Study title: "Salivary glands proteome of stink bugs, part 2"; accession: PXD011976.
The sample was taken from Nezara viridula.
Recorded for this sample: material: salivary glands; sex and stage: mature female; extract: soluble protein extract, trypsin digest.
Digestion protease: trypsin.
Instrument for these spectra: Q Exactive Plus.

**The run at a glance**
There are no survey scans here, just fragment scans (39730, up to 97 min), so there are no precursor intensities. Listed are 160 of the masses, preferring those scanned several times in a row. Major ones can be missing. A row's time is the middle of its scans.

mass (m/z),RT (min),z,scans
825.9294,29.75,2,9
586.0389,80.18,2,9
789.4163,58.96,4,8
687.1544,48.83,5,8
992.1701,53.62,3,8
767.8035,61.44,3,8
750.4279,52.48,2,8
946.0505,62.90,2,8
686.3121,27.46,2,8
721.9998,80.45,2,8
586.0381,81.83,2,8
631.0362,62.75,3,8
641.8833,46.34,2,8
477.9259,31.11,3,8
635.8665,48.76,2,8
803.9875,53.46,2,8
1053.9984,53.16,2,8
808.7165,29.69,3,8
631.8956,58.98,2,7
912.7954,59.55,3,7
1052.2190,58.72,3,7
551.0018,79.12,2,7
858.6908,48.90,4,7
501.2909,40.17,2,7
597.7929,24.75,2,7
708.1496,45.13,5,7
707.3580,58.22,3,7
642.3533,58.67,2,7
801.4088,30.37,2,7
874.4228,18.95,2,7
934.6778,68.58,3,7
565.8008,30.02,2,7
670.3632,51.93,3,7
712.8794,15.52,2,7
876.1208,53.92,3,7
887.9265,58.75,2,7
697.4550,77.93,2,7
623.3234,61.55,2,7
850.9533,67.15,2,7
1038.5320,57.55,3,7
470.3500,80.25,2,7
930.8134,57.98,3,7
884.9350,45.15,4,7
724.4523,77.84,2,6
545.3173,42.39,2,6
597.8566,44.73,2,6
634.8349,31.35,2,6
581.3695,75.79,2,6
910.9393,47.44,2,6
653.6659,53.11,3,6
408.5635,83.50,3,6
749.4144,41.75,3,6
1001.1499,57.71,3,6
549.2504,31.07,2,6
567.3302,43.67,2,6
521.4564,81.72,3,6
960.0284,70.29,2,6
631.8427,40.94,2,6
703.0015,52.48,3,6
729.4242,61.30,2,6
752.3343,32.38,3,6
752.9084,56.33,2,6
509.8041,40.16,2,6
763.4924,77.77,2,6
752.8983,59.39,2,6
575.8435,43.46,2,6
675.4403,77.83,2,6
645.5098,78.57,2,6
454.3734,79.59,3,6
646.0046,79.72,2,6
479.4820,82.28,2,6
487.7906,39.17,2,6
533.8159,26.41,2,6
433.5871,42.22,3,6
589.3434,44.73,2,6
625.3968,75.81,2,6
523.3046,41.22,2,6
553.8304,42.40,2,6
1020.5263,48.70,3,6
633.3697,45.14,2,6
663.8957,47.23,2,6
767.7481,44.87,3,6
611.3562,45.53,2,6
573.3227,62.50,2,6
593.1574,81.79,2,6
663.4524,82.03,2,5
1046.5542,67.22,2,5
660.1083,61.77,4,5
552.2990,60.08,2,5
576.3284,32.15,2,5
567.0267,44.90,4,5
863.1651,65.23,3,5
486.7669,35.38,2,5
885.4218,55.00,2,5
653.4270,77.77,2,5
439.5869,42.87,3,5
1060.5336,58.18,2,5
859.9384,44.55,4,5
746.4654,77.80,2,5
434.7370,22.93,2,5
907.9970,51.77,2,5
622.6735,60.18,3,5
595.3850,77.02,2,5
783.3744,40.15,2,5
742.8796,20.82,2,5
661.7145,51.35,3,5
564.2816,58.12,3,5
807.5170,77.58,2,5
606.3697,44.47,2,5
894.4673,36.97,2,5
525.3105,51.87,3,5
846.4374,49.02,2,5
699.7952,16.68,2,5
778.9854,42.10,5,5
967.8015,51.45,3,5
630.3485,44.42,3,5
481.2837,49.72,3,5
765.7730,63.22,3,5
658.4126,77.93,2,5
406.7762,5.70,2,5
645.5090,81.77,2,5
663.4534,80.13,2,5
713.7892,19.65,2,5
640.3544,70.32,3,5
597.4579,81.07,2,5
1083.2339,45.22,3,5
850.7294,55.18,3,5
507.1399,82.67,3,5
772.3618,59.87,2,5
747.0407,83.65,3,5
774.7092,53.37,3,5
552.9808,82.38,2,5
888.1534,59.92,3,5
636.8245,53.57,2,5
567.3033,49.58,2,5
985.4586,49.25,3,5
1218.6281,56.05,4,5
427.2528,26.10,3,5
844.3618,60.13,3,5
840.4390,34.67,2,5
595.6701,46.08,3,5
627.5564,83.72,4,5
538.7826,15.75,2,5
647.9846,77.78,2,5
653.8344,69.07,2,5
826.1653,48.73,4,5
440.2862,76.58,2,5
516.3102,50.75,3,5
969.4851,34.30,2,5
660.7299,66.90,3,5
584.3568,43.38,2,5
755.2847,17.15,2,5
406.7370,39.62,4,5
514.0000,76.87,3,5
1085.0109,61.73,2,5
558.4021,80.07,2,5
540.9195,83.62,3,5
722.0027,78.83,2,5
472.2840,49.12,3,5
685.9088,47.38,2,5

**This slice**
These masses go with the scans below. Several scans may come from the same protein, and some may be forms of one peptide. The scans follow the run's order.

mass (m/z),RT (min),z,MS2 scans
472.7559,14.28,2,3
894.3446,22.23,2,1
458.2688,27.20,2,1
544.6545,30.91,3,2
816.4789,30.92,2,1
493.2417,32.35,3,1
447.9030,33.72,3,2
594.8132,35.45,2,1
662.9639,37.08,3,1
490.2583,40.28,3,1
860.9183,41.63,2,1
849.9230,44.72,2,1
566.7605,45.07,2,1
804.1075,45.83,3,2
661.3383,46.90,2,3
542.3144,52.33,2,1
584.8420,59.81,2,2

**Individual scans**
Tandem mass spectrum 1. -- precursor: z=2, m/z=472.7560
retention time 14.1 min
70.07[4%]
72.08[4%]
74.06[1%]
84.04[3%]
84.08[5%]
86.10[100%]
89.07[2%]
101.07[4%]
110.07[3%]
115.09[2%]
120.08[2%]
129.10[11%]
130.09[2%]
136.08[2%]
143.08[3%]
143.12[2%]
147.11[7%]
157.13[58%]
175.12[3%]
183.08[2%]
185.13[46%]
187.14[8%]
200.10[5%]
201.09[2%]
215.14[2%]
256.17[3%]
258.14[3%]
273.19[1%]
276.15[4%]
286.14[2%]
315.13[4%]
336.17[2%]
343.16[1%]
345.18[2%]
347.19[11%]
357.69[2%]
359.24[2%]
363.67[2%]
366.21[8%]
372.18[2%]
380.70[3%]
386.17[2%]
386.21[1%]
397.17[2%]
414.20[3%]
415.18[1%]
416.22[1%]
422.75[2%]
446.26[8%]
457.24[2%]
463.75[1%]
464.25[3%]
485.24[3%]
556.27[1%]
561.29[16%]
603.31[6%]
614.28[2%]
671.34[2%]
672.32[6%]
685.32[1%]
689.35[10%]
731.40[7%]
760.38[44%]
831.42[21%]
Sequence: unidentified

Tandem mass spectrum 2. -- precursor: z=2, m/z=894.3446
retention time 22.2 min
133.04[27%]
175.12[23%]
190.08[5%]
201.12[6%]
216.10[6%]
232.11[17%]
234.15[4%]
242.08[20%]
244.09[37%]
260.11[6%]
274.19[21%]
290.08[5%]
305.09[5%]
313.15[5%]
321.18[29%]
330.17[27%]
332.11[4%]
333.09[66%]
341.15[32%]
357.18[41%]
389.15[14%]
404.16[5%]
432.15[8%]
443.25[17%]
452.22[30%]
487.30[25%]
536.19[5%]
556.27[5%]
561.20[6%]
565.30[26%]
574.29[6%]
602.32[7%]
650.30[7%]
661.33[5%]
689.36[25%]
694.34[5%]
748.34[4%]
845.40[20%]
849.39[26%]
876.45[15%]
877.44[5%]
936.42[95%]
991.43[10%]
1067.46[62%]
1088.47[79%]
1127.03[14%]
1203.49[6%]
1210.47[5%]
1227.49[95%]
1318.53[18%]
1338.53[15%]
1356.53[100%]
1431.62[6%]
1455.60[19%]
Sequence: GDC[Carbamidomethyl]VEC[Carbamidomethyl]MSC[Carbamidomethyl]SDNVVR (confidence 99%)
Explained peaks:
- 175.12: y1
- 274.19: y2
- 487.30: y4
- 602.32: y5
- 689.36: y6
- 849.39: y7
- 936.42: y8
- 1067.46: y9
- 1227.49: y10
- 1356.53: y11
- 1455.60: y12
- 333.09: b3
- 432.15: b4
- 561.20: b5
- 1210.47: y10-NH3
- 1338.53: y11-H2O
- 305.09: a3
- 404.16: a4
- 232.11: int(C[Carbamidomethyl]V-CO)
- 260.11: int(C[Carbamidomethyl]V)
- 290.08: int(EC[Carbamidomethyl])
- 389.15: int(C[Carbamidomethyl]VE)
- 133.04: imm(C(cam))

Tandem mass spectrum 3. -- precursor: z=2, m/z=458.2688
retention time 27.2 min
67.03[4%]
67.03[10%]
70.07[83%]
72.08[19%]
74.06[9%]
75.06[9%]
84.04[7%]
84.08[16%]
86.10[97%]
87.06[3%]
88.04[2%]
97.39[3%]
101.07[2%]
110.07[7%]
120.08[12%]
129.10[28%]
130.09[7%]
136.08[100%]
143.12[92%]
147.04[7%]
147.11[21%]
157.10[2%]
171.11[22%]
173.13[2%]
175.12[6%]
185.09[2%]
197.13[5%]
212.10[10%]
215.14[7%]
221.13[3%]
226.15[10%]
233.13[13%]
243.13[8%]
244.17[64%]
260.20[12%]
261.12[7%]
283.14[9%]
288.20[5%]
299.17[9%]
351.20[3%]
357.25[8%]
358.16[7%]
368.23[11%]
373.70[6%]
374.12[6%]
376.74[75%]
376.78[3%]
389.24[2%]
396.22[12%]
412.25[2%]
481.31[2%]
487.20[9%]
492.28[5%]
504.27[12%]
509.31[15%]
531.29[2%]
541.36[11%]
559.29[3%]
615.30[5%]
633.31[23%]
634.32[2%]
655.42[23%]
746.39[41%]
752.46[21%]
Sequence: YPNALLPK (confidence 99%)
Explained peaks:
- 147.11: y1
- 244.17: y2
- 357.25: y3
- 655.42: y6
- 752.46: y7
- 376.74: y7^2+
- 261.12: b2
- 559.29: b5
- 129.10: y1-H2O
- 130.09: y1-NH3
- 226.15: y2-H2O
- 368.23: y7-NH3^2+
- 233.13: a2
- 531.29: a5
- 212.10: int(PN)
- 283.14: int(PNA)
- 299.17: int(NAL)
- 396.22: int(PNAL)
- 412.25: int(NALL)
- 509.31: int(PNALL)
- 70.07: imm(P)
- 84.08: imm(K-NH3)
- 86.10: imm(L/I)
- 87.06: imm(N)
- 136.08: imm(Y)

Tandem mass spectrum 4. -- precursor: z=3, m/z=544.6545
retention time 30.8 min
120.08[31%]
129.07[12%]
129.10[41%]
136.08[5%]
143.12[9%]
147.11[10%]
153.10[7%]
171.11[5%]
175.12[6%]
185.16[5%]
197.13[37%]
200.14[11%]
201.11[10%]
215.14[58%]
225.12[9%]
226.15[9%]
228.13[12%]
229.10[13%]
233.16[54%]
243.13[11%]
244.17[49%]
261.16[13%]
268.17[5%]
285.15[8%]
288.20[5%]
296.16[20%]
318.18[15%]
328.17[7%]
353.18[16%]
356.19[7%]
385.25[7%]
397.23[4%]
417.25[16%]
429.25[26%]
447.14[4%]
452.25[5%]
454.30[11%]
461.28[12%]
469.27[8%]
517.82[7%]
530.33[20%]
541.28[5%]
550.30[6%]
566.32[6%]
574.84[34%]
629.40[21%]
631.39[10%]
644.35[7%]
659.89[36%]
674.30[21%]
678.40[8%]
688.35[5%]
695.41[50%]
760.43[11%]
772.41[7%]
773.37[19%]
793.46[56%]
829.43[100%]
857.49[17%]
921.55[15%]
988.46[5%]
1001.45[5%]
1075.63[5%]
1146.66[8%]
Sequence: EIAGLNIKPNQPLPK (confidence 99%)
Explained peaks:
- 147.11: y1
- 244.17: y2
- 454.30: y4
- 793.46: y7
- 397.23: y7^2+
- 921.55: y8
- 461.28: y8^2+
- 517.82: y9^2+
- 574.84: y10^2+
- 631.39: y11^2+
- 659.89: y12^2+
- 695.41: y13^2+
- 243.13: b2
- 129.10: y1-H2O
- 226.15: y2-H2O
- 566.32: y10-NH3^2+
- 225.12: b2-H2O
- 296.16: b3-H2O
- 353.18: b4-H2O
- 215.14: a2
- 285.15: int(GLN)
- 356.19: int(AGLN)
- 550.30: int(PNQPL)
Another precursor seems to contribute: VKDTDDVPMVLVGNK/3 at m/z 543.96, with y3 318.18, y4 417.25, y5 530.33, y6 629.40, b6 674.30, y7 760.43, b7 773.37, y8 857.49, b9 1001.45

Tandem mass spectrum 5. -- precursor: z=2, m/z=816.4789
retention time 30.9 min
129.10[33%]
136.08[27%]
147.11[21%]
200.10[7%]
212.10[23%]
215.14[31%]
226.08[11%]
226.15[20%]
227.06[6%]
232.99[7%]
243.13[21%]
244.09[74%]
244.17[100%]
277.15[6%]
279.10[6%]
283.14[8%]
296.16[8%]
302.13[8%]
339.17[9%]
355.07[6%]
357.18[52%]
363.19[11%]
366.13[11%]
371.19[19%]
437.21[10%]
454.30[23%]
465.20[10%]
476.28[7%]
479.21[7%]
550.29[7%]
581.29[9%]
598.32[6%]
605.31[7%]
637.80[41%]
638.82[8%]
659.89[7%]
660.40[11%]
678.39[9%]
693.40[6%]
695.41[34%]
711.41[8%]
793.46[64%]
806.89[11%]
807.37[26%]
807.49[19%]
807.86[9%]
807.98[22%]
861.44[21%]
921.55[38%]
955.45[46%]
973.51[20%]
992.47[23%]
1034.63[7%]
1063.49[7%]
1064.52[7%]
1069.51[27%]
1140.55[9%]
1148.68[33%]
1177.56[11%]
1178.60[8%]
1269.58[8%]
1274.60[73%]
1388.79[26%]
Same neutral mass as scan 4, in a different charge state and at about the same time. Shared peaks include that scan's b2, y1, y2, y4, y7, y8, y12^2+ and y13^2+.
Sequence: EIAGLNIKPNQPLPK (confidence 99%)
Explained peaks:
- 147.11: y1
- 244.17: y2
- 454.30: y4
- 793.46: y7
- 921.55: y8
- 1034.63: y9
- 1148.68: y10
- 659.89: y12^2+
- 695.41: y13^2+
- 243.13: b2
- 371.19: b4
- 598.32: b6
- 711.41: b7
- 1388.79: b13
- 129.10: y1-H2O
- 226.15: y2-H2O
- 296.16: b3-H2O
- 581.29: b6-NH3
- 693.40: b7-H2O
- 215.14: a2
- 660.40: y12^2+ M+1
Another precursor seems to contribute: QDLPNAMNAAEITDK/2 at m/z 815.89, with b2 244.09, b3 357.18, y3 363.19, y4 476.28, y5 605.31, y8 861.44, y9 992.47, y11 1177.56, y12 1274.60

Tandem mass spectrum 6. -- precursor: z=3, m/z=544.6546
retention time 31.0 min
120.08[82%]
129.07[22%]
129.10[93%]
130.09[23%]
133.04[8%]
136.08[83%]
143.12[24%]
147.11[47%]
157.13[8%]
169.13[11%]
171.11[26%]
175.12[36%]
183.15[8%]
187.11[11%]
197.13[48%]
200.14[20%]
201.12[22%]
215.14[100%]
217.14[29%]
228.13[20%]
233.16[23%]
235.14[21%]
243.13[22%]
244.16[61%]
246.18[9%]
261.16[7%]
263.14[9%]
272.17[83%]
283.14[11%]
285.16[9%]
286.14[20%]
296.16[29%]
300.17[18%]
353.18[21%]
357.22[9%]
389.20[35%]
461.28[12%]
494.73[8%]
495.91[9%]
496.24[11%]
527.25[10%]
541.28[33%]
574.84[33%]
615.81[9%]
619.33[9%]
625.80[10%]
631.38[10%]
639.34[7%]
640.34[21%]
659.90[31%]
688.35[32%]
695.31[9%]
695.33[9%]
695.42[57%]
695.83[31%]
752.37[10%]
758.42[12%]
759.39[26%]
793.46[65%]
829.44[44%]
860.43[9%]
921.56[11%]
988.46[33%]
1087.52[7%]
The same precursor as scan 4 and at about the same time. Recurring here: scan 4's y2, y7, y8, y8^2+, y10^2+, y11^2+, y12^2+ and y13^2+.
Sequence: EIAGLNIKPNQPLPK (confidence 99%)
Explained peaks:
- 147.11: y1
- 244.16: y2
- 793.46: y7
- 921.56: y8
- 461.28: y8^2+
- 574.84: y10^2+
- 631.38: y11^2+
- 659.90: y12^2+
- 695.42: y13^2+
- 243.13: b2
- 129.10: y1-H2O
- 130.09: y1-NH3
- 296.16: b3-H2O
- 353.18: b4-H2O
- 215.14: a2
- 285.16: int(GLN)

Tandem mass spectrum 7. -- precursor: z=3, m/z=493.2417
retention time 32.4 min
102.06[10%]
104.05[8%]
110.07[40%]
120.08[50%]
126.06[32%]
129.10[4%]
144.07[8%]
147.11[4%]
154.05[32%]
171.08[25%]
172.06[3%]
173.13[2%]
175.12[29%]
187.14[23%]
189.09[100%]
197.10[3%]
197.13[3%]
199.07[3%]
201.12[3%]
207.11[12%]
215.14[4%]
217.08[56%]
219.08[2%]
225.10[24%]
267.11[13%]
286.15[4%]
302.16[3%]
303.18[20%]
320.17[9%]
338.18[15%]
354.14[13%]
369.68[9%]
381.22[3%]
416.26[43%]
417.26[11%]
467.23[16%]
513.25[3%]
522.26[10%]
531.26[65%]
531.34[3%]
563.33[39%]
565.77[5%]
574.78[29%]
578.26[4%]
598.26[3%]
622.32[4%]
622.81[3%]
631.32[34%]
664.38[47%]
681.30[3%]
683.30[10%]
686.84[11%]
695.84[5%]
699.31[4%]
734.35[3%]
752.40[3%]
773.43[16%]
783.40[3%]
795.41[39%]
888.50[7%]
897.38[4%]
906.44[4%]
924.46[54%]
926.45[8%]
Sequence: SELSHEMTFLQR (confidence 99%)
Explained peaks:
- 175.12: y1
- 303.18: y2
- 416.26: y3
- 563.33: y4
- 664.38: y5
- 795.41: y6
- 924.46: y7
- 531.26: y8^2+
- 574.78: y9^2+
- 631.32: y10^2+
- 695.84: y11^2+
- 217.08: b2
- 683.30: b6
- 286.15: y2-NH3
- 522.26: y8-H2O^2+
- 565.77: y9-H2O^2+
- 622.32: y10-H2O^2+
- 686.84: y11-H2O^2+
- 199.07: b2-H2O
- 897.38: b8-H2O
- 189.09: a2
- 173.13: int(LS-CO)
- 197.10: int(SH-CO)
- 201.12: int(LS)
- 225.10: int(SH)
- 267.11: int(HE)
- 320.17: int(LSH-H2O)
- 338.18: int(LSH)
- 354.14: int(SHE)
- 467.23: int(ELSH)
- 102.06: imm(E)
- 104.05: imm(M)
- 110.07: imm(H)
- 120.08: imm(F)

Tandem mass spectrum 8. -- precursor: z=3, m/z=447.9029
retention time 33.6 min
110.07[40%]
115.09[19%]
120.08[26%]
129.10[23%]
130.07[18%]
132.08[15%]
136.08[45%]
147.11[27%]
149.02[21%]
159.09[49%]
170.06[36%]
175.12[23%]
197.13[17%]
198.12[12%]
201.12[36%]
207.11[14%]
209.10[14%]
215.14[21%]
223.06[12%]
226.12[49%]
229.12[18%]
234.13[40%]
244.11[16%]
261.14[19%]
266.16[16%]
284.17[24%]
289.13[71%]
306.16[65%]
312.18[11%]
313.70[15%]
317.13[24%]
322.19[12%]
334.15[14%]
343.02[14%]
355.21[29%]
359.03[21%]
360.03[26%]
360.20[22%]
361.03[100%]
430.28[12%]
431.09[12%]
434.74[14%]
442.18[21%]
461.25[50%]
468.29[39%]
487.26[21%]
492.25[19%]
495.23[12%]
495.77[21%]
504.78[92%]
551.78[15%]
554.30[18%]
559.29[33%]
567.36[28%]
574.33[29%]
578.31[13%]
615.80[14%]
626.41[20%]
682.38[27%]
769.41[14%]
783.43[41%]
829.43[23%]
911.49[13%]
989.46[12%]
Sequence: WFPQTDVLAHK (confidence 99%)
Explained peaks:
- 147.11: y1
- 284.17: y2
- 355.21: y3
- 468.29: y4
- 567.36: y5
- 682.38: y6
- 783.43: y7
- 911.49: y8
- 504.78: y9^2+
- 578.31: y10^2+
- 334.15: b2
- 129.10: y1-H2O
- 266.16: y2-H2O
- 495.77: y9-H2O^2+
- 306.16: a2
- 322.19: int(LAH)
- 110.07: imm(H)
- 120.08: imm(F)
- 159.09: imm(W)

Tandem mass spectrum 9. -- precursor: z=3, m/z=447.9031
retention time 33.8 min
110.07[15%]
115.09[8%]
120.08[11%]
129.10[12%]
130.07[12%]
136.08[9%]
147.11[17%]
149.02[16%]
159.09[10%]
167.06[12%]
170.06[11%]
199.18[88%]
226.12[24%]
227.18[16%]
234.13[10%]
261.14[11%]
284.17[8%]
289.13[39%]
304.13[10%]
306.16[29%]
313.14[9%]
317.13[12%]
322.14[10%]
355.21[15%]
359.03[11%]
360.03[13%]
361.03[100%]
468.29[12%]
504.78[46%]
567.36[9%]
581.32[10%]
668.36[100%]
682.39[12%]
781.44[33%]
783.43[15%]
The same precursor as scan 8 and at about the same time. Recurring here: scan 8's y1, y2, y3, y4, y5, y6, y7 and y9^2+.
Sequence: WFPQTDVLAHK (confidence 99%)
Explained peaks:
- 147.11: y1
- 284.17: y2
- 355.21: y3
- 468.29: y4
- 567.36: y5
- 682.39: y6
- 783.43: y7
- 504.78: y9^2+
- 129.10: y1-H2O
- 306.16: a2
- 110.07: imm(H)
- 120.08: imm(F)
- 159.09: imm(W)

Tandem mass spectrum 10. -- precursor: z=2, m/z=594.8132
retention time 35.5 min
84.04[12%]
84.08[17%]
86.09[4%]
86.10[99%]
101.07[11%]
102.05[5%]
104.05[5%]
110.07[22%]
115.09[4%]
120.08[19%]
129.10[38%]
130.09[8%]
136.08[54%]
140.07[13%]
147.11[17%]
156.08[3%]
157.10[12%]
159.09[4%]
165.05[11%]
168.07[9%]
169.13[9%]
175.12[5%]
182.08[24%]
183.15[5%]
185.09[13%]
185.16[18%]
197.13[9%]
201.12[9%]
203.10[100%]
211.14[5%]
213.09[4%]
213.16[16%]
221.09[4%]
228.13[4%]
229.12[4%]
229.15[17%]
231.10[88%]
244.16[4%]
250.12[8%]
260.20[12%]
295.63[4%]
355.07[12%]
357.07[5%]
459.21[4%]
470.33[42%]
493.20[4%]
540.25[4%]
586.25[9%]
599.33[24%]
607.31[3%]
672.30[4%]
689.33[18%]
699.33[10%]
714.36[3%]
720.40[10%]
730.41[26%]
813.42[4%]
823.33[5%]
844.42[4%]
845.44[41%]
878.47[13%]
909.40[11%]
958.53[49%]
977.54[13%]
Sequence: TELDMEPIIK (confidence 99%)
Explained peaks:
- 147.11: y1
- 260.20: y2
- 470.33: y4
- 730.41: y6
- 845.44: y7
- 958.53: y8
- 231.10: b2
- 459.21: b4
- 129.10: y1-H2O
- 130.09: y1-NH3
- 213.09: b2-H2O
- 203.10: a2
- 183.15: int(PI-CO)
- 201.12: int(LD-CO)
- 211.14: int(PI)
- 229.12: int(LD)
- 84.04: imm(E-H2O)
- 84.08: imm(K-NH3)
- 86.10: imm(L/I)
- 102.05: imm(E)
- 104.05: imm(M)

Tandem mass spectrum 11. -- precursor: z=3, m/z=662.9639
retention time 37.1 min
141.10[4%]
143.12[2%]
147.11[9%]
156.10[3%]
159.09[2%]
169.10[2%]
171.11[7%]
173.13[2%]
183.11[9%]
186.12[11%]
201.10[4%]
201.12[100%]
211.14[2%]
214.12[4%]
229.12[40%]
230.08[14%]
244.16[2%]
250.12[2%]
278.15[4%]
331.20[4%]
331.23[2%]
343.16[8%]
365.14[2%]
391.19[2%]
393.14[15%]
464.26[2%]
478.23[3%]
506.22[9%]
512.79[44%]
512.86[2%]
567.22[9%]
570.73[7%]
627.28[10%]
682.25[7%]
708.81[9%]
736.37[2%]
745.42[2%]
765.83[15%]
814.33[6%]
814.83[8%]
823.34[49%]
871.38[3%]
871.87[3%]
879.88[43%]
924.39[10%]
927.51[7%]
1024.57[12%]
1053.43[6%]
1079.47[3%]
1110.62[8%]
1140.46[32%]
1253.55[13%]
Sequence: DLIDNYLSENKDEC[Carbamidomethyl]MK (confidence 99%)
Explained peaks:
- 147.11: y1
- 278.15: y2
- 567.22: y4
- 682.25: y5
- 924.39: y7
- 1053.43: y8
- 1140.46: y9
- 570.73: y9^2+
- 1253.55: y10
- 627.28: y10^2+
- 708.81: y11^2+
- 765.83: y12^2+
- 823.34: y13^2+
- 879.88: y14^2+
- 229.12: b2
- 814.33: y13-H2O^2+
- 814.83: y13-NH3^2+
- 201.12: a2
- 230.08: int(DN)
- 343.16: int(IDN)
- 393.14: int(DNY)
- 478.23: int(NYLS)
- 506.22: int(IDNY)

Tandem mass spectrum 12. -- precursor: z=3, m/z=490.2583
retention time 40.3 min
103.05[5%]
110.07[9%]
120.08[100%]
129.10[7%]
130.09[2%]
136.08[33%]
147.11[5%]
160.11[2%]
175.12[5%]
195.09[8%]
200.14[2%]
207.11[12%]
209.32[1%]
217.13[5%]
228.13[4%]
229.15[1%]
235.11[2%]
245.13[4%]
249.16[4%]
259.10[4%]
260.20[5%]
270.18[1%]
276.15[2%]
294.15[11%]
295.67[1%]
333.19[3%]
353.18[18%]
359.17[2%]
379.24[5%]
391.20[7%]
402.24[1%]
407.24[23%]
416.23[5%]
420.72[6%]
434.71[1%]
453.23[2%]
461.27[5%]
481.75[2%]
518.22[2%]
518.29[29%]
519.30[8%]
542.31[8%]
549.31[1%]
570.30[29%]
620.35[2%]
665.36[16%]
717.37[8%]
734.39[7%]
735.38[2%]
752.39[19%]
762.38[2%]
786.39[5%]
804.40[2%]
Sequence: HGVIYFSFGSNLK (confidence 99%)
Explained peaks:
- 147.11: y1
- 260.20: y2
- 461.27: y4
- 518.29: y5
- 665.36: y6
- 333.19: y6^2+
- 752.39: y7
- 195.09: b2
- 294.15: b3
- 407.24: b4
- 570.30: b5
- 717.37: b6
- 804.40: b7
- 129.10: y1-H2O
- 130.09: y1-NH3
- 734.39: y7-H2O
- 276.15: b3-H2O
- 786.39: b7-H2O
- 379.24: a4
- 542.31: a5
- 200.14: int(NL-CO)
- 207.11: int(FS-CO)
- 228.13: int(NL)
- 235.11: int(FS)
- 259.10: int(GSN)
- 270.18: int(GVI)
- 110.07: imm(H)
- 120.08: imm(F)
- 136.08: imm(Y)

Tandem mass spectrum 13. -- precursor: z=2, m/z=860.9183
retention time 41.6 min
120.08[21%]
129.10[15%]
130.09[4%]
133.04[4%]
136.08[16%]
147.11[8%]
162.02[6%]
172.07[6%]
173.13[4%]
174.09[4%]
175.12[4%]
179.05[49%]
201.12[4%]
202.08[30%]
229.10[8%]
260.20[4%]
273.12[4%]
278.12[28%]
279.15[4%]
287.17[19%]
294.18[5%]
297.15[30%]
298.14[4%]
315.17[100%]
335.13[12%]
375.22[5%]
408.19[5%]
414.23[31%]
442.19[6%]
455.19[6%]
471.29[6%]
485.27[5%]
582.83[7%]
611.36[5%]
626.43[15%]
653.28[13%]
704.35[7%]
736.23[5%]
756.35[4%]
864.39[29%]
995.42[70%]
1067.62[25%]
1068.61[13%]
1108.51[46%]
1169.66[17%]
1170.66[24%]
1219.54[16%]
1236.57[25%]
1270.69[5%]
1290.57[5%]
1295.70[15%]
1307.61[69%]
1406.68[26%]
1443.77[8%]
Sequence: NSLVAQIMC[Carbamidomethyl]NNTDLK (confidence 99%)
Explained peaks:
- 147.11: y1
- 260.20: y2
- 375.22: y3
- 704.35: y6
- 864.39: y7
- 995.42: y8
- 1108.51: y9
- 1236.57: y10
- 1307.61: y11
- 1406.68: y12
- 202.08: b2
- 315.17: b3
- 414.23: b4
- 485.27: b5
- 129.10: y1-H2O
- 130.09: y1-NH3
- 1219.54: y10-NH3
- 1290.57: y11-NH3
- 297.15: b3-H2O
- 298.14: b3-NH3
- 174.09: a2
- 287.17: a3
- 173.13: int(SL-CO)
- 201.12: int(SL)
- 133.04: imm(C(cam))

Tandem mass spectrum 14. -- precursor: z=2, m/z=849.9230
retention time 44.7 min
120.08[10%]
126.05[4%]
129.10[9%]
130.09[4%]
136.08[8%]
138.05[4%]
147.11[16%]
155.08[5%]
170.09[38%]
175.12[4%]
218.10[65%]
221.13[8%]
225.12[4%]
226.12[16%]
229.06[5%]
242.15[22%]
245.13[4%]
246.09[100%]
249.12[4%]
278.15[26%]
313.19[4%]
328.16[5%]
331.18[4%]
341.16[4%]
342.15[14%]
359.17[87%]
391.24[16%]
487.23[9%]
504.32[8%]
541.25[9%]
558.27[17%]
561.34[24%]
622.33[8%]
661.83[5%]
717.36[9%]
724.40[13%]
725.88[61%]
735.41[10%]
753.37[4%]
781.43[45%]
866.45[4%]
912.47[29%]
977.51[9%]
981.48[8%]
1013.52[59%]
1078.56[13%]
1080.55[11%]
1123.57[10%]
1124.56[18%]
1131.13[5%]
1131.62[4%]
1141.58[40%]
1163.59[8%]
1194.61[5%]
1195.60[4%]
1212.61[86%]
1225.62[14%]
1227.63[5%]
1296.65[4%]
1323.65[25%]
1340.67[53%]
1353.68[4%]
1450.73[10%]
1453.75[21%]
Sequence: NMLQAQTMGYGLIMK (confidence 99%)
Explained peaks:
- 147.11: y1
- 278.15: y2
- 391.24: y3
- 504.32: y4
- 561.34: y5
- 724.40: y6
- 781.43: y7
- 912.47: y8
- 1013.52: y9
- 1141.58: y10
- 1212.61: y11
- 1340.67: y12
- 1453.75: y13
- 246.09: b2
- 359.17: b3
- 487.23: b4
- 558.27: b5
- 129.10: y1-H2O
- 130.09: y1-NH3
- 1123.57: y10-H2O
- 1124.56: y10-NH3
- 1323.65: y12-NH3
- 661.83: y12-H2O^2+
- 229.06: b2-NH3
- 341.16: b3-H2O
- 342.15: b3-NH3
- 541.25: b5-NH3
- 218.10: a2
- 331.18: a3
- 242.15: int(LQ)
- 245.13: int(ML)
- 313.19: int(LQA)
- 328.16: int(QAQ)
- 136.08: imm(Y)
Another precursor seems to contribute: FTPGAFTNQIQTAFR/2 at m/z 849.93, with y1 175.12, b2 249.12, y5 622.33, y6 735.41, y8 977.51, y9 1078.56, y13 1450.73

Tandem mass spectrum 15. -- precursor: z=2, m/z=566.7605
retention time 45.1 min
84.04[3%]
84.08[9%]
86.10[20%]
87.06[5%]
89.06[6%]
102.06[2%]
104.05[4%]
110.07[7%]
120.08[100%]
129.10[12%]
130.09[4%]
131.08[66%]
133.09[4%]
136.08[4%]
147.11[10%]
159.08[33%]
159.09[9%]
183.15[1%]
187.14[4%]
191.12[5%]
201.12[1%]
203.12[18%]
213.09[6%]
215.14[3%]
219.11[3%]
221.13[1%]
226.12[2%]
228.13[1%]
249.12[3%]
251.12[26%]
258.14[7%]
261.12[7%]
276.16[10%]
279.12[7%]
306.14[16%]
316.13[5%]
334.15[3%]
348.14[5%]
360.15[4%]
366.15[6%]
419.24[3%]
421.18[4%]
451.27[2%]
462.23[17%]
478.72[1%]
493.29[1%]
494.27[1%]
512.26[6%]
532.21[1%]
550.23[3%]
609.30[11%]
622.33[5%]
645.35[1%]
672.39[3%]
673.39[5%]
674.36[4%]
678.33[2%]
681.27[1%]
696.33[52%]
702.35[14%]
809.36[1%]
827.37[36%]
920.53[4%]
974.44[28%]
Sequence: SAFMSFWEK (confidence 99%)
Explained peaks:
- 147.11: y1
- 276.16: y2
- 462.23: y3
- 609.30: y4
- 696.33: y5
- 827.37: y6
- 974.44: y7
- 159.08: b2
- 306.14: b3
- 129.10: y1-H2O
- 130.09: y1-NH3
- 258.14: y2-H2O
- 678.33: y5-H2O
- 809.36: y6-H2O
- 478.72: y7-H2O^2+
- 131.08: a2
- 191.12: int(AF-CO)
- 219.11: int(AF)
- 251.12: int(FM-CO)
- 279.12: int(FM)
- 316.13: int(WE)
- 334.15: int(FW)
- 348.14: int(FMS-H2O)
- 366.15: int(FMS)
- 421.18: int(SFW)
- 550.23: int(SFWE)
- 84.04: imm(E-H2O)
- 84.08: imm(K-NH3)
- 102.06: imm(E)
- 104.05: imm(M)
- 120.08: imm(F)
- 159.09: imm(W)

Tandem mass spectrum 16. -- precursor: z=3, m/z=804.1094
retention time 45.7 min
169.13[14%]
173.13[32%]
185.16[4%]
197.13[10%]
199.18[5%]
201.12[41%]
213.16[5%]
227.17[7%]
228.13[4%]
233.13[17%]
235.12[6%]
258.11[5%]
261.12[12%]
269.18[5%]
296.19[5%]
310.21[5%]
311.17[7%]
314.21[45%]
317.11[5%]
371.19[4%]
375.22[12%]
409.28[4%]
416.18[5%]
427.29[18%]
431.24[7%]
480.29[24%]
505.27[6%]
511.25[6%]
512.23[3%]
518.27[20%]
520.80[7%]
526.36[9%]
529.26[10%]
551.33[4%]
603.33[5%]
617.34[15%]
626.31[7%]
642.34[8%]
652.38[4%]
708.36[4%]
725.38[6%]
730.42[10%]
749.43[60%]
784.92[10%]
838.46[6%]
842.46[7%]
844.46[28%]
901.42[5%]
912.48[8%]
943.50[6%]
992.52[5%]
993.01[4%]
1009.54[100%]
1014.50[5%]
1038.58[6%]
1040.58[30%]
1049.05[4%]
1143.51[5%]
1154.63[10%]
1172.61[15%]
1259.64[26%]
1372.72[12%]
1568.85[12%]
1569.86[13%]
Sequence: SLILVNSDPVLSYPYPTAPHVK (confidence 99%)
Explained peaks:
- 480.29: y4
- 551.33: y5
- 652.38: y6
- 749.43: y7
- 375.22: y7^2+
- 912.48: y8
- 1009.54: y9
- 505.27: y9^2+
- 1172.61: y10
- 1259.64: y11
- 1372.72: y12
- 1568.85: y14
- 784.92: y14^2+
- 1049.05: y19^2+
- 201.12: b2
- 314.21: b3
- 427.29: b4
- 526.36: b5
- 842.46: b8
- 1038.58: b10
- 296.19: b3-H2O
- 409.28: b4-H2O
- 173.13: a2
- 169.13: int(PV-CO)
- 185.16: int(LV-CO)
- 197.13: int(PV)
- 199.18: int(LI-CO)
- 213.16: int(LV)
- 227.17: int(LI)
- 233.13: int(YP-CO)
- 235.12: int(PH)
- 261.12: int(YP)
- 310.21: int(PVL)
- 317.11: int(NSD)
- 416.18: int(VNSD)
- 603.33: int(PTAPHV)
- 1569.86: y14 M+1

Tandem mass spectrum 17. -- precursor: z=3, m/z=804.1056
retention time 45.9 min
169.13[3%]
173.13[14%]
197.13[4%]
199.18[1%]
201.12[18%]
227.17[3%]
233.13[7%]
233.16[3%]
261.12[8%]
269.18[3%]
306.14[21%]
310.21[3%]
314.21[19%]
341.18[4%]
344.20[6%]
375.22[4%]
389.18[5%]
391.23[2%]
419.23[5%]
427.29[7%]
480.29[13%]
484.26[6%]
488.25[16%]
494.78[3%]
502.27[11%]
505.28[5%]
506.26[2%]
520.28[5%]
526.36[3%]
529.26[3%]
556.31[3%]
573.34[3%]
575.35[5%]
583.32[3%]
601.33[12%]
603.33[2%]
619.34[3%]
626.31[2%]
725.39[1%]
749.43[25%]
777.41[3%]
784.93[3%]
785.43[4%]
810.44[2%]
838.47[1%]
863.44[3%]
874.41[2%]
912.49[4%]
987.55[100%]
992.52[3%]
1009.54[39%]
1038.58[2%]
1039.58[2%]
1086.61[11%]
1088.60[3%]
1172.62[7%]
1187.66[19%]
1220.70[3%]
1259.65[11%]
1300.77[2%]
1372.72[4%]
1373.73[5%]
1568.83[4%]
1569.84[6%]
Same precursor as scan 16 and at about the same time. Recurring here: scan 16's y8, y9, y9^2+, y10, y11, y12, y14 and y14^2+.
Sequence: SLILVNSDPVLSYPYPTAPHVK (confidence 99%)
Explained peaks:
- 480.29: y4
- 749.43: y7
- 375.22: y7^2+
- 912.49: y8
- 1009.54: y9
- 505.28: y9^2+
- 1172.62: y10
- 1259.65: y11
- 1372.72: y12
- 1568.83: y14
- 784.93: y14^2+
- 992.52: y18^2+
- 201.12: b2
- 314.21: b3
- 427.29: b4
- 526.36: b5
- 1038.58: b10
- 1220.70: b12-H2O
- 173.13: a2
- 310.21: int(PVL)
- 785.43: y14^2+ M+1
- 1373.73: y12 M+1
- 1569.84: y14 M+1
Another precursor seems to contribute: SAFITVPISDVTISR/2 at m/z 803.45, with b3 306.14, b4 419.23, b5 520.28, y5 575.35, b6 619.34, y7 777.41, y9 987.55, y10 1086.61, y11 1187.66

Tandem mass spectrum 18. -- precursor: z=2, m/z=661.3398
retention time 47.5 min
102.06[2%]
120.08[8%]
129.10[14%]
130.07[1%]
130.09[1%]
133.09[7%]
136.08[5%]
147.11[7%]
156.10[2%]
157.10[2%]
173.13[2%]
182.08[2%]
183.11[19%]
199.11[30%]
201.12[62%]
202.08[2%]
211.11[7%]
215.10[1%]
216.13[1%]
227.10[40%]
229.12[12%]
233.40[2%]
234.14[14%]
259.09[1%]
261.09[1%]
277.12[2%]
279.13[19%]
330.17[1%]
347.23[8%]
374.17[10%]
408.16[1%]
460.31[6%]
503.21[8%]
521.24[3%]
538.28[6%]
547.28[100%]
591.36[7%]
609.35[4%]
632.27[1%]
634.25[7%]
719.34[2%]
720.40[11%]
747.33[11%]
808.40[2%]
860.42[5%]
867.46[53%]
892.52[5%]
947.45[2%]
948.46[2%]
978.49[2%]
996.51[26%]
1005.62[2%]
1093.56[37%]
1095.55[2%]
Sequence: EVPEFEMLLSK (confidence 99%)
Explained peaks:
- 147.11: y1
- 234.14: y2
- 347.23: y3
- 460.31: y4
- 591.36: y5
- 720.40: y6
- 867.46: y7
- 996.51: y8
- 1093.56: y9
- 547.28: y9^2+
- 229.12: b2
- 129.10: y1-H2O
- 130.09: y1-NH3
- 216.13: y2-H2O
- 978.49: y8-H2O
- 538.28: y9-H2O^2+
- 211.11: b2-H2O
- 102.06: a1
- 201.12: a2
- 199.11: int(PE-CO)
- 227.10: int(PE)
- 261.09: int(EM)
- 277.12: int(EF)
- 374.17: int(PEF)
- 408.16: int(FEM)
- 503.21: int(PEFE)
- 521.24: int(FEML)
- 634.25: int(PEFEM)
- 120.08: imm(F)

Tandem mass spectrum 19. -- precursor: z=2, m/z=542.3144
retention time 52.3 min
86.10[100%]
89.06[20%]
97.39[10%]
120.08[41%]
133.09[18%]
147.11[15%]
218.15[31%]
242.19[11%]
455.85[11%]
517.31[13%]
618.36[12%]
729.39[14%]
Sequence: [Gln->pyro-Glu]-QILQTWLAK (confidence 90%)
Explained peaks:
- 147.11: y1
- 218.15: y2
- 517.31: y4
- 618.36: y5
- 729.39: y6-NH3
- 86.10: imm(L/I)

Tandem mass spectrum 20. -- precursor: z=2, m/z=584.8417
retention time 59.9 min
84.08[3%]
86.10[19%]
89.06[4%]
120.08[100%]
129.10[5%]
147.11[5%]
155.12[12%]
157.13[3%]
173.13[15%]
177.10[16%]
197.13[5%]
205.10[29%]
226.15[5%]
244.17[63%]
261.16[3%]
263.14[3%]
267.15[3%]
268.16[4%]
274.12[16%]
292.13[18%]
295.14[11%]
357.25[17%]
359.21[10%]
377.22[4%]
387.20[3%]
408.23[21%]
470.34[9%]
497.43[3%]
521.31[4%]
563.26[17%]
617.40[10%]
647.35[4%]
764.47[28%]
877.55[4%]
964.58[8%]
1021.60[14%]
Sequence: FGSIFFLLPK (confidence 99%)
Explained peaks:
- 147.11: y1
- 244.17: y2
- 357.25: y3
- 470.34: y4
- 617.40: y5
- 764.47: y6
- 877.55: y7
- 964.58: y8
- 1021.60: y9
- 205.10: b2
- 292.13: b3
- 129.10: y1-H2O
- 226.15: y2-H2O
- 274.12: b3-H2O
- 387.20: b4-H2O
- 177.10: a2
- 261.16: int(IF)
- 267.15: int(FF-CO)
- 295.14: int(FF)
- 408.23: int(IFF)
- 521.31: int(IFFL)
- 84.08: imm(K-NH3)
- 86.10: imm(L/I)
- 120.08: imm(F)

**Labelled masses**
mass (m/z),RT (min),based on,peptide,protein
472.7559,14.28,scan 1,unknown,-
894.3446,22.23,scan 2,GDC[Carbamidomethyl]VEC[Carbamidomethyl]MSC[Carbamidomethyl]SDNVVR,mannose-6-phosphate isomerase (A0A9P0HD94)
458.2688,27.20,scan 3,YPNALLPK,UDP-glucuronosyltransferase (A0A9P0GVK9)
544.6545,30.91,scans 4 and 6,EIAGLNIKPNQPLPK,UDP-glucuronosyltransferase (A0A9P0GVK9)
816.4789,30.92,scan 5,EIAGLNIKPNQPLPK,UDP-glucuronosyltransferase (A0A9P0GVK9)
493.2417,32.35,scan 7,SELSHEMTFLQR,UDP-glucuronosyltransferase (A0A9P0GVK9)
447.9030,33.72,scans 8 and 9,WFPQTDVLAHK,UDP-glucuronosyltransferase (A0A9P0GVK9)
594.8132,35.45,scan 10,TELDMEPIIK,mannose-6-phosphate isomerase (A0A9P0HD94)
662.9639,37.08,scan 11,DLIDNYLSENKDEC[Carbamidomethyl]MK,mannose-6-phosphate isomerase (A0A9P0HD94)
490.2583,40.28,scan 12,HGVIYFSFGSNLK,UDP-glucuronosyltransferase (A0A9P0GVK9)
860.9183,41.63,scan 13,NSLVAQIMC[Carbamidomethyl]NNTDLK,mannose-6-phosphate isomerase (A0A9P0HD94)
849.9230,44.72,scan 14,NMLQAQTMGYGLIMK,UDP-glucuronosyltransferase (A0A9P0GVK9)
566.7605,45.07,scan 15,SAFMSFWEK,UDP-glucuronosyltransferase (A0A9P0GVK9)
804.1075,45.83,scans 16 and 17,SLILVNSDPVLSYPYPTAPHVK,UDP-glucuronosyltransferase (A0A9P0GVK9)
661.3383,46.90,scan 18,EVPEFEMLLSK,mannose-6-phosphate isomerase (A0A9P0HD94)
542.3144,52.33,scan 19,[Gln->pyro-Glu]-QILQTWLAK,mannose-6-phosphate isomerase (A0A9P0HD94)
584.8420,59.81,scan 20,FGSIFFLLPK,mannose-6-phosphate isomerase (A0A9P0HD94)

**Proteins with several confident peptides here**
- Scans 2, 10, 11, 13, 18, 19 and 20: 7 peptides of mannose-6-phosphate isomerase (NEZAVI_LOCUS9194, A0A9P0HD94). These scans cover residues 18-32, 150-195, 260-274 and 365-374 of its 396 residues.
- Scans 3, 4, 5, 6, 7, 8, 9, 12, 14, 15, 16 and 17: 8 peptides of UDP-glucuronosyltransferase (NEZAVI_LOCUS904, A0A9P0GVK9). These scans cover residues 51-62, 110-146, 157-169, 215-225, 261-275 and 329-345 of its 386 residues.